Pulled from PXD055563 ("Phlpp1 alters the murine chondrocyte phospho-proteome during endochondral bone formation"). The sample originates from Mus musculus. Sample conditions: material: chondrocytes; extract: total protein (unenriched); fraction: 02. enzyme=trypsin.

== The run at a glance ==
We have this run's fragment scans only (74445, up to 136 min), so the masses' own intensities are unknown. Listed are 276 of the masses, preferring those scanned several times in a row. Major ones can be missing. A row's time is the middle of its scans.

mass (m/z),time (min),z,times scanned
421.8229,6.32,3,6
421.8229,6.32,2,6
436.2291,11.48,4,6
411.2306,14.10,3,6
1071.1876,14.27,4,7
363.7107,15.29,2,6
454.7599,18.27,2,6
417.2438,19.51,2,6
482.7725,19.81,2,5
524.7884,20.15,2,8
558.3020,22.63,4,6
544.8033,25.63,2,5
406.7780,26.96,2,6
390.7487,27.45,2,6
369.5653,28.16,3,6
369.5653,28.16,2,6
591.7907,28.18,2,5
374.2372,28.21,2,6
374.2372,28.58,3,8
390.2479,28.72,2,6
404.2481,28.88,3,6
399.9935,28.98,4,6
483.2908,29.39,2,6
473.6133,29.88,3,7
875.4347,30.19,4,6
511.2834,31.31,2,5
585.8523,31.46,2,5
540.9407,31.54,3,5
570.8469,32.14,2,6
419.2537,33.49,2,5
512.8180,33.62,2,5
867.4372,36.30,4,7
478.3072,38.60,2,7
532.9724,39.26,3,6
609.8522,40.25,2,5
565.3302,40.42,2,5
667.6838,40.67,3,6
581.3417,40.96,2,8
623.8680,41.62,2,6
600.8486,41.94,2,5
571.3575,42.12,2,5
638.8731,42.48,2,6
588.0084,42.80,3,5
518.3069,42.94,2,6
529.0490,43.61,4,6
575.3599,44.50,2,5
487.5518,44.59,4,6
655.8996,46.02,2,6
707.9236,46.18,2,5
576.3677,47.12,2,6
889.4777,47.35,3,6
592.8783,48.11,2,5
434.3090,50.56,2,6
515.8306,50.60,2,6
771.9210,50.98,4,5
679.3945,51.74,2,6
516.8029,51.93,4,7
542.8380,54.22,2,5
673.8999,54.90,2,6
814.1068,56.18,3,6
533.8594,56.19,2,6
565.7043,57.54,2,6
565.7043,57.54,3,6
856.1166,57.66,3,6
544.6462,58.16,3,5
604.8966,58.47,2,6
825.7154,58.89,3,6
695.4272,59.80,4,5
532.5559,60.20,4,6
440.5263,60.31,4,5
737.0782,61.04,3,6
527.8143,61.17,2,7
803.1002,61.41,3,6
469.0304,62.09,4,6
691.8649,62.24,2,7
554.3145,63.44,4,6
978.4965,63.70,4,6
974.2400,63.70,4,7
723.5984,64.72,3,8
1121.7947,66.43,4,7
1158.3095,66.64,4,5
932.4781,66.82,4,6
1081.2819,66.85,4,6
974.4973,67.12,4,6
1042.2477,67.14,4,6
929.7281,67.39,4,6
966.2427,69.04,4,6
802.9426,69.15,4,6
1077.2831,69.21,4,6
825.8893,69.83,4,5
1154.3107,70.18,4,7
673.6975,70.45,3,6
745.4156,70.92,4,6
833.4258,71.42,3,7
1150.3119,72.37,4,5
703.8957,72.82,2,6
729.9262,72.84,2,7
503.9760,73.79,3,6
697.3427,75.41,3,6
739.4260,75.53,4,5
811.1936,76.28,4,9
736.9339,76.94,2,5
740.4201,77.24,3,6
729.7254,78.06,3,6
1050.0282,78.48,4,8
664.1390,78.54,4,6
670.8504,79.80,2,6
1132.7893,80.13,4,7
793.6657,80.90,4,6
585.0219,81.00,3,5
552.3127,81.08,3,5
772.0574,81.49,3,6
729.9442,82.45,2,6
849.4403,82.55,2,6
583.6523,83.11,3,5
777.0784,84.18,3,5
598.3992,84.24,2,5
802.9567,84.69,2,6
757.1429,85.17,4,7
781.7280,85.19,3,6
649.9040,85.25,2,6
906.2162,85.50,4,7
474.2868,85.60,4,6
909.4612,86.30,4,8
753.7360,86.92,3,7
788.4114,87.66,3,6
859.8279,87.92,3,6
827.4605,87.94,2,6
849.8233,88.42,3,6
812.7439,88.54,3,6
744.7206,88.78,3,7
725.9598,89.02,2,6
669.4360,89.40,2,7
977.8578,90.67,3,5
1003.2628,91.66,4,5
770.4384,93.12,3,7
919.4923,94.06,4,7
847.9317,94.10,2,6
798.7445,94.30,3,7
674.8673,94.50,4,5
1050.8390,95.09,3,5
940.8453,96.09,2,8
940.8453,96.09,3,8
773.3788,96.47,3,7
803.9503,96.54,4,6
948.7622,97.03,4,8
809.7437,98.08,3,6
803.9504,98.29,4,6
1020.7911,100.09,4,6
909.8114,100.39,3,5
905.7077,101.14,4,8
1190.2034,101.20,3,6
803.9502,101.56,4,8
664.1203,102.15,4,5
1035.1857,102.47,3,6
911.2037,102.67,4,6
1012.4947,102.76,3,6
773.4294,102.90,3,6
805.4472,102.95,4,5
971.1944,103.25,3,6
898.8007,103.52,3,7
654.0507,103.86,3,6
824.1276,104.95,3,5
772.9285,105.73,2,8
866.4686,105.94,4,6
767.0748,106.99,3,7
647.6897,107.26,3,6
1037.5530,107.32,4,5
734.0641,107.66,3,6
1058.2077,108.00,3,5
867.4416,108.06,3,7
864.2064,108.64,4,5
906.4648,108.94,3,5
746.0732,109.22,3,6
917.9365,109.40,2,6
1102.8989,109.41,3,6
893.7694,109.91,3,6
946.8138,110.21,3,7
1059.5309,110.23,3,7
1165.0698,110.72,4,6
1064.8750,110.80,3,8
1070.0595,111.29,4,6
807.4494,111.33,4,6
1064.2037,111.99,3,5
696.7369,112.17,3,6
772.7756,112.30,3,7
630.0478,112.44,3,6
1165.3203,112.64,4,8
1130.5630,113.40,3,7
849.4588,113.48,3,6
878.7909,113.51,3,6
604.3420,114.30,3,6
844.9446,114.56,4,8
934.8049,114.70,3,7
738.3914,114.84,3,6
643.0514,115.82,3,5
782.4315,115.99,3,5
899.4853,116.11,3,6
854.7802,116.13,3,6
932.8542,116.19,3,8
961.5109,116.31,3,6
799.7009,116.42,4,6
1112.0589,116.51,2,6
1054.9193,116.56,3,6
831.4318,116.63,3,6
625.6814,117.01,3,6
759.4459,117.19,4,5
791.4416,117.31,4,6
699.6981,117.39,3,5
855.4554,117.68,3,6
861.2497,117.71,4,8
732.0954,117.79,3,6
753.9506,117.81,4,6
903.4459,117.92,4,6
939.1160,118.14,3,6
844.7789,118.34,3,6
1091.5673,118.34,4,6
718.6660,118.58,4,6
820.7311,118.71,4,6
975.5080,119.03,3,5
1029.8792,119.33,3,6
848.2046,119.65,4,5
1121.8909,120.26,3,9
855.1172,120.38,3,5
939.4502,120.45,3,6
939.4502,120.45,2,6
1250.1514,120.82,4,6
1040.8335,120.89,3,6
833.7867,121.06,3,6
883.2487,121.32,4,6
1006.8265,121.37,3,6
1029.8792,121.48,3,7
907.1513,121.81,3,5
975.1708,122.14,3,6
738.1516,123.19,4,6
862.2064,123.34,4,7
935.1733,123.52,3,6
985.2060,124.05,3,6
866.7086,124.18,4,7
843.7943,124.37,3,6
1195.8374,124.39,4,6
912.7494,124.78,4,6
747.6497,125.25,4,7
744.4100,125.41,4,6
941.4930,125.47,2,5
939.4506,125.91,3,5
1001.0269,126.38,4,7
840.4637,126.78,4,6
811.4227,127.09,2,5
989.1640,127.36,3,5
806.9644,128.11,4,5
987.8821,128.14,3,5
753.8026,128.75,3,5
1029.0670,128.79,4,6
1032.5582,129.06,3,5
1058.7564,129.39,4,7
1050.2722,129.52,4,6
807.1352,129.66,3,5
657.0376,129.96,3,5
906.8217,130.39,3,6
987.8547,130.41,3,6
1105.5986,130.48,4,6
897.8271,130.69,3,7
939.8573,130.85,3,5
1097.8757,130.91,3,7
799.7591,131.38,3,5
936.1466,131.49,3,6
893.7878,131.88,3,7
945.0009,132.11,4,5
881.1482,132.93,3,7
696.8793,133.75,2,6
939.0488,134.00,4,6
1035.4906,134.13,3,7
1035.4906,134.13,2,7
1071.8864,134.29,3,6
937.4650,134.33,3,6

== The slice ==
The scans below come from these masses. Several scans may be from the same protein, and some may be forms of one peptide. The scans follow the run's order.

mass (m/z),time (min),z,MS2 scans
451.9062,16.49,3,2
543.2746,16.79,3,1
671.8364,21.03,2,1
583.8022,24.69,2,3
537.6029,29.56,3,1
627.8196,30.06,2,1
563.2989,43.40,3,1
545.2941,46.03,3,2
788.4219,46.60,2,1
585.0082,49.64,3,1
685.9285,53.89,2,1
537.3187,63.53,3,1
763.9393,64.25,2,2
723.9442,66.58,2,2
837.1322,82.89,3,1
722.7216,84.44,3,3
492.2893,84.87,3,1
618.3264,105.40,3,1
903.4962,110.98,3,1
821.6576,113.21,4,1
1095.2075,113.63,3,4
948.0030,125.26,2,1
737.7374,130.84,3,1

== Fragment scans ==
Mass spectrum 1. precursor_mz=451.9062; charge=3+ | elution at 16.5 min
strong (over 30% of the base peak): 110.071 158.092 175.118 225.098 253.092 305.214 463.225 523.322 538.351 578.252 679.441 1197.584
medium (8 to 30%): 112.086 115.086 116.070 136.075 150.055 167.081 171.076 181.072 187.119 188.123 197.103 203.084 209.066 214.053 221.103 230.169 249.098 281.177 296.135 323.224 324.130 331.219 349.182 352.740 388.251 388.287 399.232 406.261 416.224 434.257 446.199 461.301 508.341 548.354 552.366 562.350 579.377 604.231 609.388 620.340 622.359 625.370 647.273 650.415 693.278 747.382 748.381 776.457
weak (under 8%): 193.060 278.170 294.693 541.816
Best match: (+304.21)-TVRN(+0.98)DNSSR
Certainty: high, 99%
Alternative assignments: none close
Assignments: 175.118 y1; 349.182 y3; 463.225 y4; 578.252 y5; 693.278 y6; 406.261 b1; 331.219 b3++; 776.457 b4; 158.092 y1-NH3; 446.199 y4-NH3; 112.086 immonium R-NH3; 305.214 cleaved tag

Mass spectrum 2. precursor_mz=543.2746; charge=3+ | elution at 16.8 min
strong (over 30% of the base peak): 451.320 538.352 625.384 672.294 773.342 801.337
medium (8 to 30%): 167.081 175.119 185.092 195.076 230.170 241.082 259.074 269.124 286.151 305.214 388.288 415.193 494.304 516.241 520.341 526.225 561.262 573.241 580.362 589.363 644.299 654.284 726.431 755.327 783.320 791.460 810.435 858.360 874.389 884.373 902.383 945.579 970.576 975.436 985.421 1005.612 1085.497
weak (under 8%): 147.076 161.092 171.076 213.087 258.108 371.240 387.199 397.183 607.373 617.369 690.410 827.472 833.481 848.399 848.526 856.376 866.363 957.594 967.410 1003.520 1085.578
Best match: EREEQETTSSK(+304.21)
Certainty: high, 99%
Alternative assignments: none close
Assignments: 451.320 y1; 538.352 y2; 625.384 y3; 726.431 y4; 827.472 y5; 286.151 b2; 415.193 b3; 672.294 b5; 801.337 b6; 902.383 b7; 520.341 y2-H2O; 607.373 y3-H2O; 269.124 b2-NH3; 397.183 b3-H2O; 526.225 b4-H2O; 654.284 b5-H2O; 783.320 b6-H2O; 884.373 b7-H2O; 985.421 b8-H2O; 387.199 a3; 644.299 a5; 773.342 a6; 874.389 a7; 258.108 internal EQ; 305.214 cleaved tag

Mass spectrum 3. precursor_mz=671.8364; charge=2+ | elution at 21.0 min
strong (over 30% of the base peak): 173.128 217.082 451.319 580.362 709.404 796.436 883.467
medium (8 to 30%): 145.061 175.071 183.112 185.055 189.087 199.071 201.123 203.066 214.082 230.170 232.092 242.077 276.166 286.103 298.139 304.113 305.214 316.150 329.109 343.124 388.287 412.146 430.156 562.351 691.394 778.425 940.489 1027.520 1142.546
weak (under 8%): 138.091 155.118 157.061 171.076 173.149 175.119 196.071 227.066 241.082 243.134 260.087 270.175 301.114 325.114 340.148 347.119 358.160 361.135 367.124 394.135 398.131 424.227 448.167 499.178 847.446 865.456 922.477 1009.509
Best match: VTDSGSSEEK(+304.21)
Certainty: high, 99%
Alternative assignments: none close
Assignments: 451.319 y1; 580.362 y2; 709.404 y3; 796.436 y4; 883.467 y5; 940.489 y6; 1027.520 y7; 1142.546 y8; 201.123 b2; 316.150 b3; 562.351 y2-H2O; 691.394 y3-H2O; 778.425 y4-H2O; 865.456 y5-H2O; 922.477 y6-H2O; 1009.509 y7-H2O; 183.112 b2-H2O; 298.139 b3-H2O; 173.128 a2; 145.061 internal SG; 157.061 internal SS-H2O; 175.071 internal SS; 185.055 internal DS-H2O; 189.087 internal TD-CO; 199.071 internal TD-H2O; 203.066 internal DS; 214.082 internal SGS-H2O; 217.082 internal TD; 232.092 internal SGS; 242.077 internal DSG-H2O; 260.087 internal DSG; 286.103 internal TDS-H2O; 304.113 internal TDS; 347.119 internal DSGS; 361.135 internal TDSG; 305.214 cleaved tag

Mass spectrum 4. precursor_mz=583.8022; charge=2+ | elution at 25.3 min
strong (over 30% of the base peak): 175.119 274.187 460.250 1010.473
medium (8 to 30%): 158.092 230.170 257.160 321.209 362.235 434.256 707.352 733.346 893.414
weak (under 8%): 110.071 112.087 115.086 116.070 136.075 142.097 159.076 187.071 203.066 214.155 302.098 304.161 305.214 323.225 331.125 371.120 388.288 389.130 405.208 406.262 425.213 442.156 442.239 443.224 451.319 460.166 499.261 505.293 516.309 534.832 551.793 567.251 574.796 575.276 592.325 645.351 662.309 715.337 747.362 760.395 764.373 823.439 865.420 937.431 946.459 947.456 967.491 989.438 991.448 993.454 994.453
Best match: (+304.21)-EASDGEVR
Certainty: high, 99%
Alternative assignments: none close
Assignments: 175.119 y1; 274.187 y2; 460.250 y4; 575.276 y5; 662.309 y6; 733.346 y7; 434.256 b1; 505.293 b2; 592.325 b3; 707.352 b4; 764.373 b5; 893.414 b6; 158.092 y1-NH3; 257.160 y2-NH3; 442.239 y4-H2O; 443.224 y4-NH3; 715.337 y7-H2O; 406.262 a1; 865.420 a6; 574.796 precursor-H2O++; 159.076 internal AS; 187.071 internal GE; 203.066 internal SD; 302.098 internal DGE; 331.125 internal ASDG; 389.130 internal SDGE; 112.087 immonium R-NH3; 305.214 cleaved tag

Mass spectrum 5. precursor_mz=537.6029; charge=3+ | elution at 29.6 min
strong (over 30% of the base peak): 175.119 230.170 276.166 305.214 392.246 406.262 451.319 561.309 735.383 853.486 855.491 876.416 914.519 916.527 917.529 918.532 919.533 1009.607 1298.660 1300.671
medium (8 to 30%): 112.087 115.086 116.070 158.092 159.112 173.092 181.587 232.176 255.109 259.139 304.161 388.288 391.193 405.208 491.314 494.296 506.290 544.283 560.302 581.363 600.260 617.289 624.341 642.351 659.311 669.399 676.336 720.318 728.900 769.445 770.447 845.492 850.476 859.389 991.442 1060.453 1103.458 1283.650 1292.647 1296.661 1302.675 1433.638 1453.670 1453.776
Best match: (+304.21)-SVEDAEDRETR
Certainty: high, 99%
Alternative assignments: none close
Assignments: 175.119 y1; 276.166 y2; 405.208 y3; 561.309 y4; 676.336 y5; 876.416 y7; 991.442 y8; 392.246 b1; 491.314 b2; 735.383 b4; 158.092 y1-NH3; 259.139 y2-NH3; 544.283 y4-NH3; 659.311 y5-NH3; 859.389 y7-NH3; 1103.458 y9-NH3; 112.087 immonium R-NH3; 305.214 cleaved tag

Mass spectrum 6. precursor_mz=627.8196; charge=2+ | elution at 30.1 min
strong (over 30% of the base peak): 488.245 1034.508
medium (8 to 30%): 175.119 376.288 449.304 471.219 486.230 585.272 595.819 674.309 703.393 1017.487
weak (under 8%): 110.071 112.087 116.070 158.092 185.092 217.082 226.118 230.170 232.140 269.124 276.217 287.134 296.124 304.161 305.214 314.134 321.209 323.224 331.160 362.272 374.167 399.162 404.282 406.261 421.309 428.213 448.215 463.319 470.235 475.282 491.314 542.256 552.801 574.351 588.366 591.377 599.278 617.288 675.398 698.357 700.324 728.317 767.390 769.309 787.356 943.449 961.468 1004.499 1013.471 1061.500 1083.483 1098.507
Best match: (+304.21)-VSM(+15.99)EPSER
Certainty: high, 99%
Alternative assignments: none close
Assignments: 175.119 y1; 304.161 y2; 488.245 y4; 617.288 y5; 404.282 b1; 491.314 b2; 767.390 b4; 158.092 y1-NH3; 287.134 y2-NH3; 374.167 y3-NH3; 470.235 y4-H2O; 471.219 y4-NH3; 599.278 y5-H2O; 700.324 y6-CH4SO; 787.356 y7-CH4SO; 574.351 b3-CH4SO; 703.393 b4-CH4SO; 376.288 a1; 463.319 a2; 595.819 precursor-CH4SO++; 296.124 internal EPS-H2O; 314.134 internal EPS; 112.087 immonium R-NH3; 305.214 cleaved tag

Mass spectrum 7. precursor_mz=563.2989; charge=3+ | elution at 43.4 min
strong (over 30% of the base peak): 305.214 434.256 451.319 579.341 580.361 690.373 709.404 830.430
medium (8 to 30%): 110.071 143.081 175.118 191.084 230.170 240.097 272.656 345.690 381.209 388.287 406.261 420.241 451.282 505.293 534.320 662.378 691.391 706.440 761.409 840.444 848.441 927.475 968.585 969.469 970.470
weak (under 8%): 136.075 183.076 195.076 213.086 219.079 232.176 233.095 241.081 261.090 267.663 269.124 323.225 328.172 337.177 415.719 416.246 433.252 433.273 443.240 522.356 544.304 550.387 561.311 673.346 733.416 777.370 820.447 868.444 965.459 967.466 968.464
Best match: (+304.21)-EQQASMEEK(+304.21)
Certainty: high, 99%
Alternative assignments: none close
Assignments: 451.319 y1; 580.361 y2; 709.404 y3; 840.444 y4; 927.475 y5; 434.256 b1; 690.373 b3; 761.409 b4; 848.441 b5; 691.391 y3-H2O; 544.304 b2-H2O; 673.346 b3-NH3; 830.430 b5-H2O; 406.261 a1; 534.320 a2; 662.378 a3; 733.416 a4; 820.447 a5; 191.084 internal SM-CO; 219.079 internal SM; 233.095 internal ME-CO; 261.090 internal ME; 305.214 cleaved tag

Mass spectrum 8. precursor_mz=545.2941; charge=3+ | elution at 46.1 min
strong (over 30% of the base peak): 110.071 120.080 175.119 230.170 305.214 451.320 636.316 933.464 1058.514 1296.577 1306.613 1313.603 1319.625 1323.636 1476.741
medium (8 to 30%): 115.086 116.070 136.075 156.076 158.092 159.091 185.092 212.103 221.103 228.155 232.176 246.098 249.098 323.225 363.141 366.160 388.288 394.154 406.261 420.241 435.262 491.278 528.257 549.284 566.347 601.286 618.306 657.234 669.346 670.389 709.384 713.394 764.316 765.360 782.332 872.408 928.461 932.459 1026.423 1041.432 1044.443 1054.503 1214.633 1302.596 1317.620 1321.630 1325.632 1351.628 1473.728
Best match: (+304.21)-DESEFRDK(+304.21)
Certainty: high, 99%
Alternative assignments: none close
Assignments: 451.320 y1; 566.347 y2; 435.262 y4++; 1214.633 y7; 420.241 b1; 549.284 b2; 636.316 b3; 765.360 b4; 618.306 b3-H2O; 120.080 immonium F; 305.214 cleaved tag

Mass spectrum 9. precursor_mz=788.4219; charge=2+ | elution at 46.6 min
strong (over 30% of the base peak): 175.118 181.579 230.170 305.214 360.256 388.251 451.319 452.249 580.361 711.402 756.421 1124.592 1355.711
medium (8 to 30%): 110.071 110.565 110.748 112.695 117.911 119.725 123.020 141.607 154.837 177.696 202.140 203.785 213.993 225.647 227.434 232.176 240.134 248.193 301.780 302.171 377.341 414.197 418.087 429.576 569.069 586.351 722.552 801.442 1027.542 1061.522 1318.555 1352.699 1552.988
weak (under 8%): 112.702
Best match: (+304.21)-M(+15.99)PTSQMEK(+304.21)
Certainty: high, 99%
Alternative assignments: none close
Assignments: 451.319 y1; 580.361 y2; 711.402 y3; 1027.542 y6; 1124.592 y7; 452.249 b1; 586.351 b3-CH4SO; 801.442 b5-CH4SO; 1061.522 b7-CH4SO; 756.421 precursor-CH4SO++; 305.214 cleaved tag

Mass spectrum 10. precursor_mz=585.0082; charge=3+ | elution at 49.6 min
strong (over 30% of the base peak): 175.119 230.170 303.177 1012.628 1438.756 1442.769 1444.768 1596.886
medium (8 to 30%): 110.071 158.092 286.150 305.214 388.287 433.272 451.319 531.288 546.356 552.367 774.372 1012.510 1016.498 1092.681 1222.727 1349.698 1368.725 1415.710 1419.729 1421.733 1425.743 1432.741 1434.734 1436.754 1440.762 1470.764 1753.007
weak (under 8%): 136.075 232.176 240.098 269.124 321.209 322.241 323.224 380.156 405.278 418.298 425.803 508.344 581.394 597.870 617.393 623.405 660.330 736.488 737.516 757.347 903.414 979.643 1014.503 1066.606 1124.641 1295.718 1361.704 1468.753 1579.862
Best match: (+304.21)-K(+304.21)LENEVEQR
Certainty: high, 99%
Alternative assignments: none close
Assignments: 175.119 y1; 303.177 y2; 531.288 y4; 660.330 y5; 774.372 y6; 903.414 y7; 1016.498 y8; 737.516 b1; 425.803 b2++; 979.643 b3; 1222.727 b5; 158.092 y1-NH3; 286.150 y2-NH3; 757.347 y6-NH3; 1753.007 precursor; 305.214 cleaved tag

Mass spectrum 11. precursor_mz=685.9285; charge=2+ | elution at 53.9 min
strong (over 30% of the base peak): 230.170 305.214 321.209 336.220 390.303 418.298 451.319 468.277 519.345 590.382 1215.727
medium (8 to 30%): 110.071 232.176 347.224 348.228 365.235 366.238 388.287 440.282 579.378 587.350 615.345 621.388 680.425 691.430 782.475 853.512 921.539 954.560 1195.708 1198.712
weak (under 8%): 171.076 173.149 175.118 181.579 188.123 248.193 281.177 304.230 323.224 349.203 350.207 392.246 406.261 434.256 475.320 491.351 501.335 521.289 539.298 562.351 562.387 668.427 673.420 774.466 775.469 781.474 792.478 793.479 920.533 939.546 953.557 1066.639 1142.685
Best match: (+304.21)-LTATTQK(+304.21)
Certainty: high, 99%
Alternative assignments: none close
Assignments: 451.319 y1; 579.378 y2; 680.425 y3; 781.474 y4; 953.557 y6; 418.298 b1; 519.345 b2; 590.382 b3; 691.430 b4; 792.478 b5; 920.533 b6; 562.351 y2-NH3; 468.277 y6-H2O++; 501.335 b2-H2O; 673.420 b4-H2O; 774.466 b5-H2O; 390.303 a1; 491.351 a2; 562.387 a3; 305.214 cleaved tag

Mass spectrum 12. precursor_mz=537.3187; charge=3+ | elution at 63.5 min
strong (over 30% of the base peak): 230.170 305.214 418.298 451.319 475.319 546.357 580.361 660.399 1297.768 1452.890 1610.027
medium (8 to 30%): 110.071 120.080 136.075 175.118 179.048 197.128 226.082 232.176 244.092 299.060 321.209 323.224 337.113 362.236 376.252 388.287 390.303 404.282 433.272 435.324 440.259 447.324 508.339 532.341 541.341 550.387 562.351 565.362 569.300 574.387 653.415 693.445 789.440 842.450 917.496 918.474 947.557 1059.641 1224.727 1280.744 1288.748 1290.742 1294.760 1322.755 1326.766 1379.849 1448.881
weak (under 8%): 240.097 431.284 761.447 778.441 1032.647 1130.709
Best match: (+304.21)-LQNEQLEK(+304.21)
Certainty: high, 99%
Alternative assignments: none close
Assignments: 451.319 y1; 580.361 y2; 693.445 y3; 418.298 b1; 546.357 b2; 660.399 b3; 789.440 b4; 917.496 b5; 562.351 y2-H2O; 390.303 a1; 761.447 a4; 305.214 cleaved tag

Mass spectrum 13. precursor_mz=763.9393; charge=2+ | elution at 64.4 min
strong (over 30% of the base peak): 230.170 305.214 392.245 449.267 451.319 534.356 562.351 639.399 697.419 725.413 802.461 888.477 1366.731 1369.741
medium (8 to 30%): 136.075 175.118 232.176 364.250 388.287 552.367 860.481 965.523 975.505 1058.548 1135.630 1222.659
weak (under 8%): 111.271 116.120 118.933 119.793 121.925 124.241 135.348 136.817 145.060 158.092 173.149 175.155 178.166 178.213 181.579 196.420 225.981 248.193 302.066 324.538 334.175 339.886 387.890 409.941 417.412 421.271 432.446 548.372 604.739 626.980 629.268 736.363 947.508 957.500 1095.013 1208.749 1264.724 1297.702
Best match: (+304.21)-SGLYYSTK(+304.21)
Certainty: high, 99%
Alternative assignments: none close
Assignments: 451.319 y1; 552.367 y2; 639.399 y3; 802.461 y4; 965.523 y5; 1135.630 y7; 392.245 b1; 449.267 b2; 562.351 b3; 725.413 b4; 888.477 b5; 975.505 b6; 947.508 y5-H2O; 957.500 b6-H2O; 1058.548 b7-H2O; 364.250 a1; 421.271 a2; 534.356 a3; 697.419 a4; 860.481 a5; 334.175 internal GLY; 136.075 immonium Y; 305.214 cleaved tag

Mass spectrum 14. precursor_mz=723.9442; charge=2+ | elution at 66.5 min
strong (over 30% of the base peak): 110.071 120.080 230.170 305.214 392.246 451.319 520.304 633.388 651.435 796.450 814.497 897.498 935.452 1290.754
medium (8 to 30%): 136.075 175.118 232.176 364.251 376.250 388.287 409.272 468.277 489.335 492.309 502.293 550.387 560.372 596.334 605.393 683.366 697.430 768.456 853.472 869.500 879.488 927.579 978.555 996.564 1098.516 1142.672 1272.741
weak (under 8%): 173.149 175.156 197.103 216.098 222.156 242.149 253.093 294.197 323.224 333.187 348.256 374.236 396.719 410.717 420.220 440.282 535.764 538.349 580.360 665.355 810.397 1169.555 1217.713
Best match: (+304.21)-SQLYTVK(+304.21)
Certainty: high, 99%
Alternative assignments: none close
Assignments: 451.319 y1; 550.387 y2; 651.435 y3; 814.497 y4; 927.579 y5; 392.246 b1; 520.304 b2; 633.388 b3; 796.450 b4; 897.498 b5; 996.564 b6; 502.293 b2-H2O; 879.488 b5-H2O; 978.555 b6-H2O; 364.251 a1; 492.309 a2; 605.393 a3; 768.456 a4; 869.500 a5; 242.149 internal QL; 136.075 immonium Y; 305.214 cleaved tag
Further peaks fit a co-eluting peptide: (+304.21)-YQSHDYAFSSVEK(+304.21) (3+), giving 580.360 y2; 596.334 b2; 683.366 b3; 935.452 b5; 1098.516 b6; 1169.555 b7

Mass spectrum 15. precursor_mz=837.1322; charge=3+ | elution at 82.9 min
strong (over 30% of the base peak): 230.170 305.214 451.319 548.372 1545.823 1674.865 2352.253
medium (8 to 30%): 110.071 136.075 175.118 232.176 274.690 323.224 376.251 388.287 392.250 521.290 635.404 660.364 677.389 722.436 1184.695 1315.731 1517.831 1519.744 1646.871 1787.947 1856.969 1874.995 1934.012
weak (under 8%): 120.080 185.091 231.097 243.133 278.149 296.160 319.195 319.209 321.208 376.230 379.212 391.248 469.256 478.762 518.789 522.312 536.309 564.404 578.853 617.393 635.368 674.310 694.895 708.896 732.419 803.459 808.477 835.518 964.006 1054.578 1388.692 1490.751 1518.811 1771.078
Best match: (+304.21)-SERPPTVLMTEELSSPK(+304.21)
Certainty: high, 99%
Alternative assignments: none close
Assignments: 451.319 y1; 548.372 y2; 274.690 y2++; 635.404 y3; 722.436 y4; 835.518 y5; 392.250 b1; 521.290 b2; 677.389 b3; 536.309 b7++; 1184.695 b8; 1315.731 b9; 708.896 b10++; 1545.823 b11; 1674.865 b12; 1787.947 b13; 1874.995 b14; 617.393 y3-H2O; 660.364 b3-NH3; 379.212 b4-NH3++; 1054.578 b7-NH3; 1856.969 b14-H2O; 1517.831 a11; 1646.871 a12; 185.091 internal SP; 231.097 internal TE; 243.133 internal EL; 278.149 internal PPT-H2O; 296.160 internal PPT; 305.214 cleaved tag

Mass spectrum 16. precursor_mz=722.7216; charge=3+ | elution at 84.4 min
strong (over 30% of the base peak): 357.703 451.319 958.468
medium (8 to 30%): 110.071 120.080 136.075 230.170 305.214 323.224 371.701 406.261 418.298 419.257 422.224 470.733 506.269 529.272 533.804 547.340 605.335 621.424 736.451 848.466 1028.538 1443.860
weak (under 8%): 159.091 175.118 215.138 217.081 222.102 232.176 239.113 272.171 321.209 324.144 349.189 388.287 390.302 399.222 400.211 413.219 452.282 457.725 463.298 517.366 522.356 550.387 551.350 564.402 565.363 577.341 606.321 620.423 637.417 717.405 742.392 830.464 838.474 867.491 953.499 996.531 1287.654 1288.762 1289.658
Best match: (+304.21)-NWHTDVIEMN(+0.98)GIK(+304.21)
Certainty: high, 99%
Alternative assignments: none close
Assignments: 451.319 y1; 564.402 y2; 621.424 y3; 736.451 y4; 867.491 y5; 996.531 y6; 419.257 b1; 605.335 b2; 742.392 b3; 371.701 b3++; 422.224 b4++; 958.468 b5; 529.272 b6++; 413.219 b4-H2O++; 470.733 b5-H2O++; 577.341 a2; 217.081 internal TD; 239.113 internal HT; 324.144 internal WH; 110.071 immonium H; 159.091 immonium W; 305.214 cleaved tag

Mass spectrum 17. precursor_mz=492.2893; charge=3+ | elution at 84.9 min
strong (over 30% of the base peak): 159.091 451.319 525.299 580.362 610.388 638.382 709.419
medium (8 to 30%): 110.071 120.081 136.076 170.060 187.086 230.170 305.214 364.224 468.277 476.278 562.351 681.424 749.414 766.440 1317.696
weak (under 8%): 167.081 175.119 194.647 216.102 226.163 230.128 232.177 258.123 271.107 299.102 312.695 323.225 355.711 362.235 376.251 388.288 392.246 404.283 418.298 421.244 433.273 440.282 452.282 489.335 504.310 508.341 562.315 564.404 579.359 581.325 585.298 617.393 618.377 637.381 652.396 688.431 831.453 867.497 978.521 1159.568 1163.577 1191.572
Best match: (+304.21)-YGLAWEK(+304.21)
Certainty: high, 98%
Alternative assignments: none close
Assignments: 451.319 y1; 226.163 y1++; 580.362 y2; 766.440 y3; 468.277 b1; 525.299 b2; 638.382 b3; 709.419 b4; 562.351 y2-H2O; 749.414 y3-NH3; 440.282 a1; 610.388 a3; 681.424 a4; 230.128 internal AW-CO; 258.123 internal AW; 136.076 immonium Y; 159.091 immonium W; 305.214 cleaved tag

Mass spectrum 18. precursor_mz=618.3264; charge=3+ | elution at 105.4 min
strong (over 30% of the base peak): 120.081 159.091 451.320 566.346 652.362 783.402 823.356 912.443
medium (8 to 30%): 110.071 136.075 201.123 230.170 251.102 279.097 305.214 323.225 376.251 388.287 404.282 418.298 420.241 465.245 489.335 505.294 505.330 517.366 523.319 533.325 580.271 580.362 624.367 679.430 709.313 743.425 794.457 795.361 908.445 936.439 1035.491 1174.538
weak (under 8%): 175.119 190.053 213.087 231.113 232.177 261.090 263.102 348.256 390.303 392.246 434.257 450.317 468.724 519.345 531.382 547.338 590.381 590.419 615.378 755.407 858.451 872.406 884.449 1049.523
Best match: (+304.21)-AFEMEFDLDK(+304.21)
Certainty: high, 99%
Alternative assignments: none close
Assignments: 451.320 y1; 566.346 y2; 679.430 y3; 794.457 y4; 376.251 b1; 523.319 b2; 652.362 b3; 783.402 b4; 912.443 b5; 1174.538 b7; 348.256 a1; 624.367 a3; 755.407 a4; 884.449 a5; 120.081 immonium F; 305.214 cleaved tag

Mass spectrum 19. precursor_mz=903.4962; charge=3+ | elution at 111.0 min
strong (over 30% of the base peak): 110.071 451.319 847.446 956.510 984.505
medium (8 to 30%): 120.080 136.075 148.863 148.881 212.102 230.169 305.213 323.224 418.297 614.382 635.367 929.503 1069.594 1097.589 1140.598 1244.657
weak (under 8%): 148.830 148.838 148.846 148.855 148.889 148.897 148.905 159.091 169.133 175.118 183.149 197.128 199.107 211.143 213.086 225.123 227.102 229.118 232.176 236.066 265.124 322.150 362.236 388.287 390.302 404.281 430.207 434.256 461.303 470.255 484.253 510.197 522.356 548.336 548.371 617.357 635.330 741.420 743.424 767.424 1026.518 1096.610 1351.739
Best match: (+304.21)-GVSSPDHIFLPIPNWEYK(+304.21) selected as M+1
Certainty: high, 99%
Alternative assignments: none close
Assignments: 451.319 y1; 614.382 y2; 743.424 y3; 929.503 y4; 1140.598 y6; 362.236 b1; 461.303 b2; 548.336 b3; 635.367 b4; 847.446 b6; 984.505 b7; 1097.589 b8; 1244.657 b9; 1026.518 y5-NH3; 617.357 b4-H2O; 956.510 a7; 1069.594 a8; 183.149 internal LP-CO; 211.143 internal LP; 212.102 internal PN; 213.086 internal PD; 110.071 immonium H; 120.080 immonium F; 136.075 immonium Y; 159.091 immonium W; 305.213 cleaved tag

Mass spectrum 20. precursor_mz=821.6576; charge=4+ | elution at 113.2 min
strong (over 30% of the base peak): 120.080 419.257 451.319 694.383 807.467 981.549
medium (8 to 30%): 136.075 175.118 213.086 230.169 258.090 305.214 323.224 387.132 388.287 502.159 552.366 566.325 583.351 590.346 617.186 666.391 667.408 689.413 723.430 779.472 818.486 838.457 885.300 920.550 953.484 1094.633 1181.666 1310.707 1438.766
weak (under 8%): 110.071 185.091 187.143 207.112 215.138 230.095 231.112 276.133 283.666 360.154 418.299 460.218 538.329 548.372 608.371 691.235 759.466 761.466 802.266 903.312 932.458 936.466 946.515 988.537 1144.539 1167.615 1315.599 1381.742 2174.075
Best match: (+304.21)-NFQILPC(+57.02)EDDGQTFFTLDDGNTK(+304.21)
Certainty: high, 99%
Alternative assignments: none close
Assignments: 451.319 y1; 552.366 y2; 723.430 y4; 838.457 y5; 953.484 y6; 1167.615 y8; 419.257 b1; 566.325 b2; 694.383 b3; 807.467 b4; 920.550 b5; 936.466 y6-NH3; 538.329 a2; 666.391 a3; 779.472 a4; 187.143 internal TL-CO; 215.138 internal TL; 230.095 internal PC(+57.02)-CO; 258.090 internal PC(+57.02); 276.133 internal FQ; 387.132 internal PC(+57.02)E; 502.159 internal PC(+57.02)ED; 617.186 internal PC(+57.02)EDD; 120.080 immonium F; 305.214 cleaved tag

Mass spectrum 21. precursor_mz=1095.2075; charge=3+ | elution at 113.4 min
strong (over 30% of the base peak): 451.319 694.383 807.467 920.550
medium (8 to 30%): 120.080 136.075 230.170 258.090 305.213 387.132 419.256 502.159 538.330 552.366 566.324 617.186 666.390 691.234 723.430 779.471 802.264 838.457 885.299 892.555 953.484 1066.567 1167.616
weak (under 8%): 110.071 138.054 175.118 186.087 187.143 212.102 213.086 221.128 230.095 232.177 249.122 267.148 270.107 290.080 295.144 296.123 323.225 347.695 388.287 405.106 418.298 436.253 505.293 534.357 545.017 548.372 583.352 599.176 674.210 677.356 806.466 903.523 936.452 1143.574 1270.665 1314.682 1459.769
Same neutral mass as scan 20, at another charge and at about the same time. Shared peaks include scan 20's b4, b5, y1, y2, y4, y5, y6 and y8.
Best match: (+304.21)-NFQILPC(+57.02)EDDGQTFFTLDDGNTK(+304.21)
Certainty: high, 99%
Alternative assignments: none close
Assignments: 451.319 y1; 552.366 y2; 723.430 y4; 838.457 y5; 953.484 y6; 1066.567 y7; 1167.616 y8; 1314.682 y9; 419.256 b1; 566.324 b2; 694.383 b3; 807.467 b4; 920.550 b5; 534.357 y2-H2O; 936.452 y6-NH3; 677.356 b3-NH3; 903.523 b5-NH3; 538.330 a2; 666.390 a3; 779.471 a4; 892.555 a5; 186.087 internal GQ; 221.128 internal TF-CO; 230.095 internal PC(+57.02)-CO; 249.122 internal TF; 258.090 internal PC(+57.02); 267.148 internal FF-CO; 290.080 internal C(+57.02)E; 295.144 internal FF; 387.132 internal PC(+57.02)E; 405.106 internal C(+57.02)ED; 502.159 internal PC(+57.02)ED; 617.186 internal PC(+57.02)EDD; 674.210 internal PC(+57.02)EDDG; 120.080 immonium F; 305.213 cleaved tag

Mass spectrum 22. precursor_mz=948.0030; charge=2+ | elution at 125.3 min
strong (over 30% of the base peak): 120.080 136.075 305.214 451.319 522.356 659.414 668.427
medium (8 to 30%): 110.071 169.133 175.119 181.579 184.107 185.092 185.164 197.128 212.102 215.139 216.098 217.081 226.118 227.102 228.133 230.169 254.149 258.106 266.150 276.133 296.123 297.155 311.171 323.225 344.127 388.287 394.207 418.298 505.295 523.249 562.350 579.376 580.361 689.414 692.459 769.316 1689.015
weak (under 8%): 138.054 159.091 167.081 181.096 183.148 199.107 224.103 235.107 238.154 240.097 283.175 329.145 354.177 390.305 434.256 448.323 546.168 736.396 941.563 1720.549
Best match: unassigned

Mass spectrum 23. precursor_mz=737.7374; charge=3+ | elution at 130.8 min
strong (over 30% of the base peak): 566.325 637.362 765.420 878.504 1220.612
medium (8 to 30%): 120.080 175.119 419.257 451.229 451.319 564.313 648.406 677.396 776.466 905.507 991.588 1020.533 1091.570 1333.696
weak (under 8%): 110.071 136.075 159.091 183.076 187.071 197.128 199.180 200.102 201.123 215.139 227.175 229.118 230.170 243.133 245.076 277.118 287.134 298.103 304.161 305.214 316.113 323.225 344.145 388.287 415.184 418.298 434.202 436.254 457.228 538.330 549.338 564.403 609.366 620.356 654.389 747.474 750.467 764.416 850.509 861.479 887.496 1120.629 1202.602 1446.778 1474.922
Best match: (+304.21)-NFAQIIEADEVLLFER
Certainty: high, 99%
Alternative assignments: none close
Assignments: 175.119 y1; 304.161 y2; 451.229 y3; 564.313 y4; 677.396 y5; 776.466 y6; 905.507 y7; 1020.533 y8; 1091.570 y9; 1220.612 y10; 1333.696 y11; 1446.778 y12; 419.257 b1; 566.325 b2; 637.362 b3; 765.420 b4; 878.504 b5; 991.588 b6; 1120.629 b7; 287.134 y2-NH3; 434.202 y3-NH3; 887.496 y7-H2O; 1202.602 y10-H2O; 861.479 b5-NH3; 538.330 a2; 609.366 a3; 850.509 a5; 187.071 internal AD; 199.180 internal II-CO; 200.102 internal AQ; 201.123 internal EV-CO; 215.139 internal IE-CO; 227.175 internal II; 229.118 internal EV; 243.133 internal IE; 245.076 internal DE; 277.118 internal FE; 298.103 internal EAD-H2O; 316.113 internal EAD; 344.145 internal DEV; 415.184 internal ADEV; 457.228 internal DEVL; 120.080 immonium F; 305.214 cleaved tag

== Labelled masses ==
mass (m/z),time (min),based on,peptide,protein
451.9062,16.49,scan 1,(+304.21)-TVRN(+0.98)DNSSR,Myh8 (or a close relative)
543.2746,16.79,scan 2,EREEQETTSSK(+304.21),Tpr
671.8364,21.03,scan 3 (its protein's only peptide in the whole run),VTDSGSSEEK(+304.21),Spp1 (rests on one peptide)
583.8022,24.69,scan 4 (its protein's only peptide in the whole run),(+304.21)-EASDGEVR,Dnajc9 (rests on one peptide)
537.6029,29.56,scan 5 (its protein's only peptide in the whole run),(+304.21)-SVEDAEDRETR,Sppl2a (rests on one peptide)
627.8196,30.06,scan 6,(+304.21)-VSM(+15.99)EPSER,Carmil1
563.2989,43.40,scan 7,(+304.21)-EQQASMEEK(+304.21),Tpr
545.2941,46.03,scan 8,(+304.21)-DESEFRDK(+304.21),Itgav
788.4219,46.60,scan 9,(+304.21)-M(+15.99)PTSQMEK(+304.21),Grb10
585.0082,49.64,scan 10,(+304.21)-K(+304.21)LENEVEQR,Tpr
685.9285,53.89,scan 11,(+304.21)-LTATTQK(+304.21),Tpr
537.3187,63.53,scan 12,(+304.21)-LQNEQLEK(+304.21),Tpr
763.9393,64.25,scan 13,(+304.21)-SGLYYSTK(+304.21),Grb10 (or a close relative)
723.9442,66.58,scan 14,(+304.21)-SQLYTVK(+304.21),Lbr
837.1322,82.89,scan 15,(+304.21)-SERPPTVLMTEELSSPK(+304.21),Carmil1
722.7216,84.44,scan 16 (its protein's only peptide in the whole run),(+304.21)-NWHTDVIEMN(+0.98)GIK(+304.21),Abr (rests on one peptide)
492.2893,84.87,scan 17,(+304.21)-YGLAWEK(+304.21),Lbr
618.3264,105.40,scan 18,(+304.21)-AFEMEFDLDK(+304.21),Carmil1
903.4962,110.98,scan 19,(+304.21)-GVSSPDHIFLPIPNWEYK(+304.21) selected as M+1,Itgav
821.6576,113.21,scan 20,(+304.21)-NFQILPC(+57.02)EDDGQTFFTLDDGNTK(+304.21),Grb10
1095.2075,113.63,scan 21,(+304.21)-NFQILPC(+57.02)EDDGQTFFTLDDGNTK(+304.21),Grb10
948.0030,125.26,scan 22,no label,-
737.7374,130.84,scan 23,(+304.21)-NFAQIIEADEVLLFER,Rraga

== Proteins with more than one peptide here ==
- Scans 2, 7, 10, 11 and 12: 5 peptides of Nucleoprotein TPR (Tpr, F6ZDS4). These scans cover residues 340-348, 639-649, 766-773, 823-829 and 928-936 of its 2431 residues.
- Scans 6, 15 and 18: 3 peptides of F-actin-uncapping protein LRRC16A (Carmil1, Q6EDY6). These scans cover residues 130-137, 939-948 and 1082-1098 of its 1374 residues.
- Scans 8 and 19: 2 peptides of Integrin alpha-V (Itgav, P43406). These scans cover residues 574-581 and 776-793 of its 1044 residues.
- Scans 9, 13, 20 and 21: 3 peptides of Growth factor receptor-bound protein 10 (Grb10, Q60760). These scans cover residues 184-191, 345-352 and 568-590 of its 621 residues. 1 of the peptides could also come from a close relative.
- Scans 14 and 17: 2 peptides of Delta(14)-sterol reductase LBR (Lbr, Q3U9G9). These scans cover residues 34-40 and 606-612 of its 626 residues.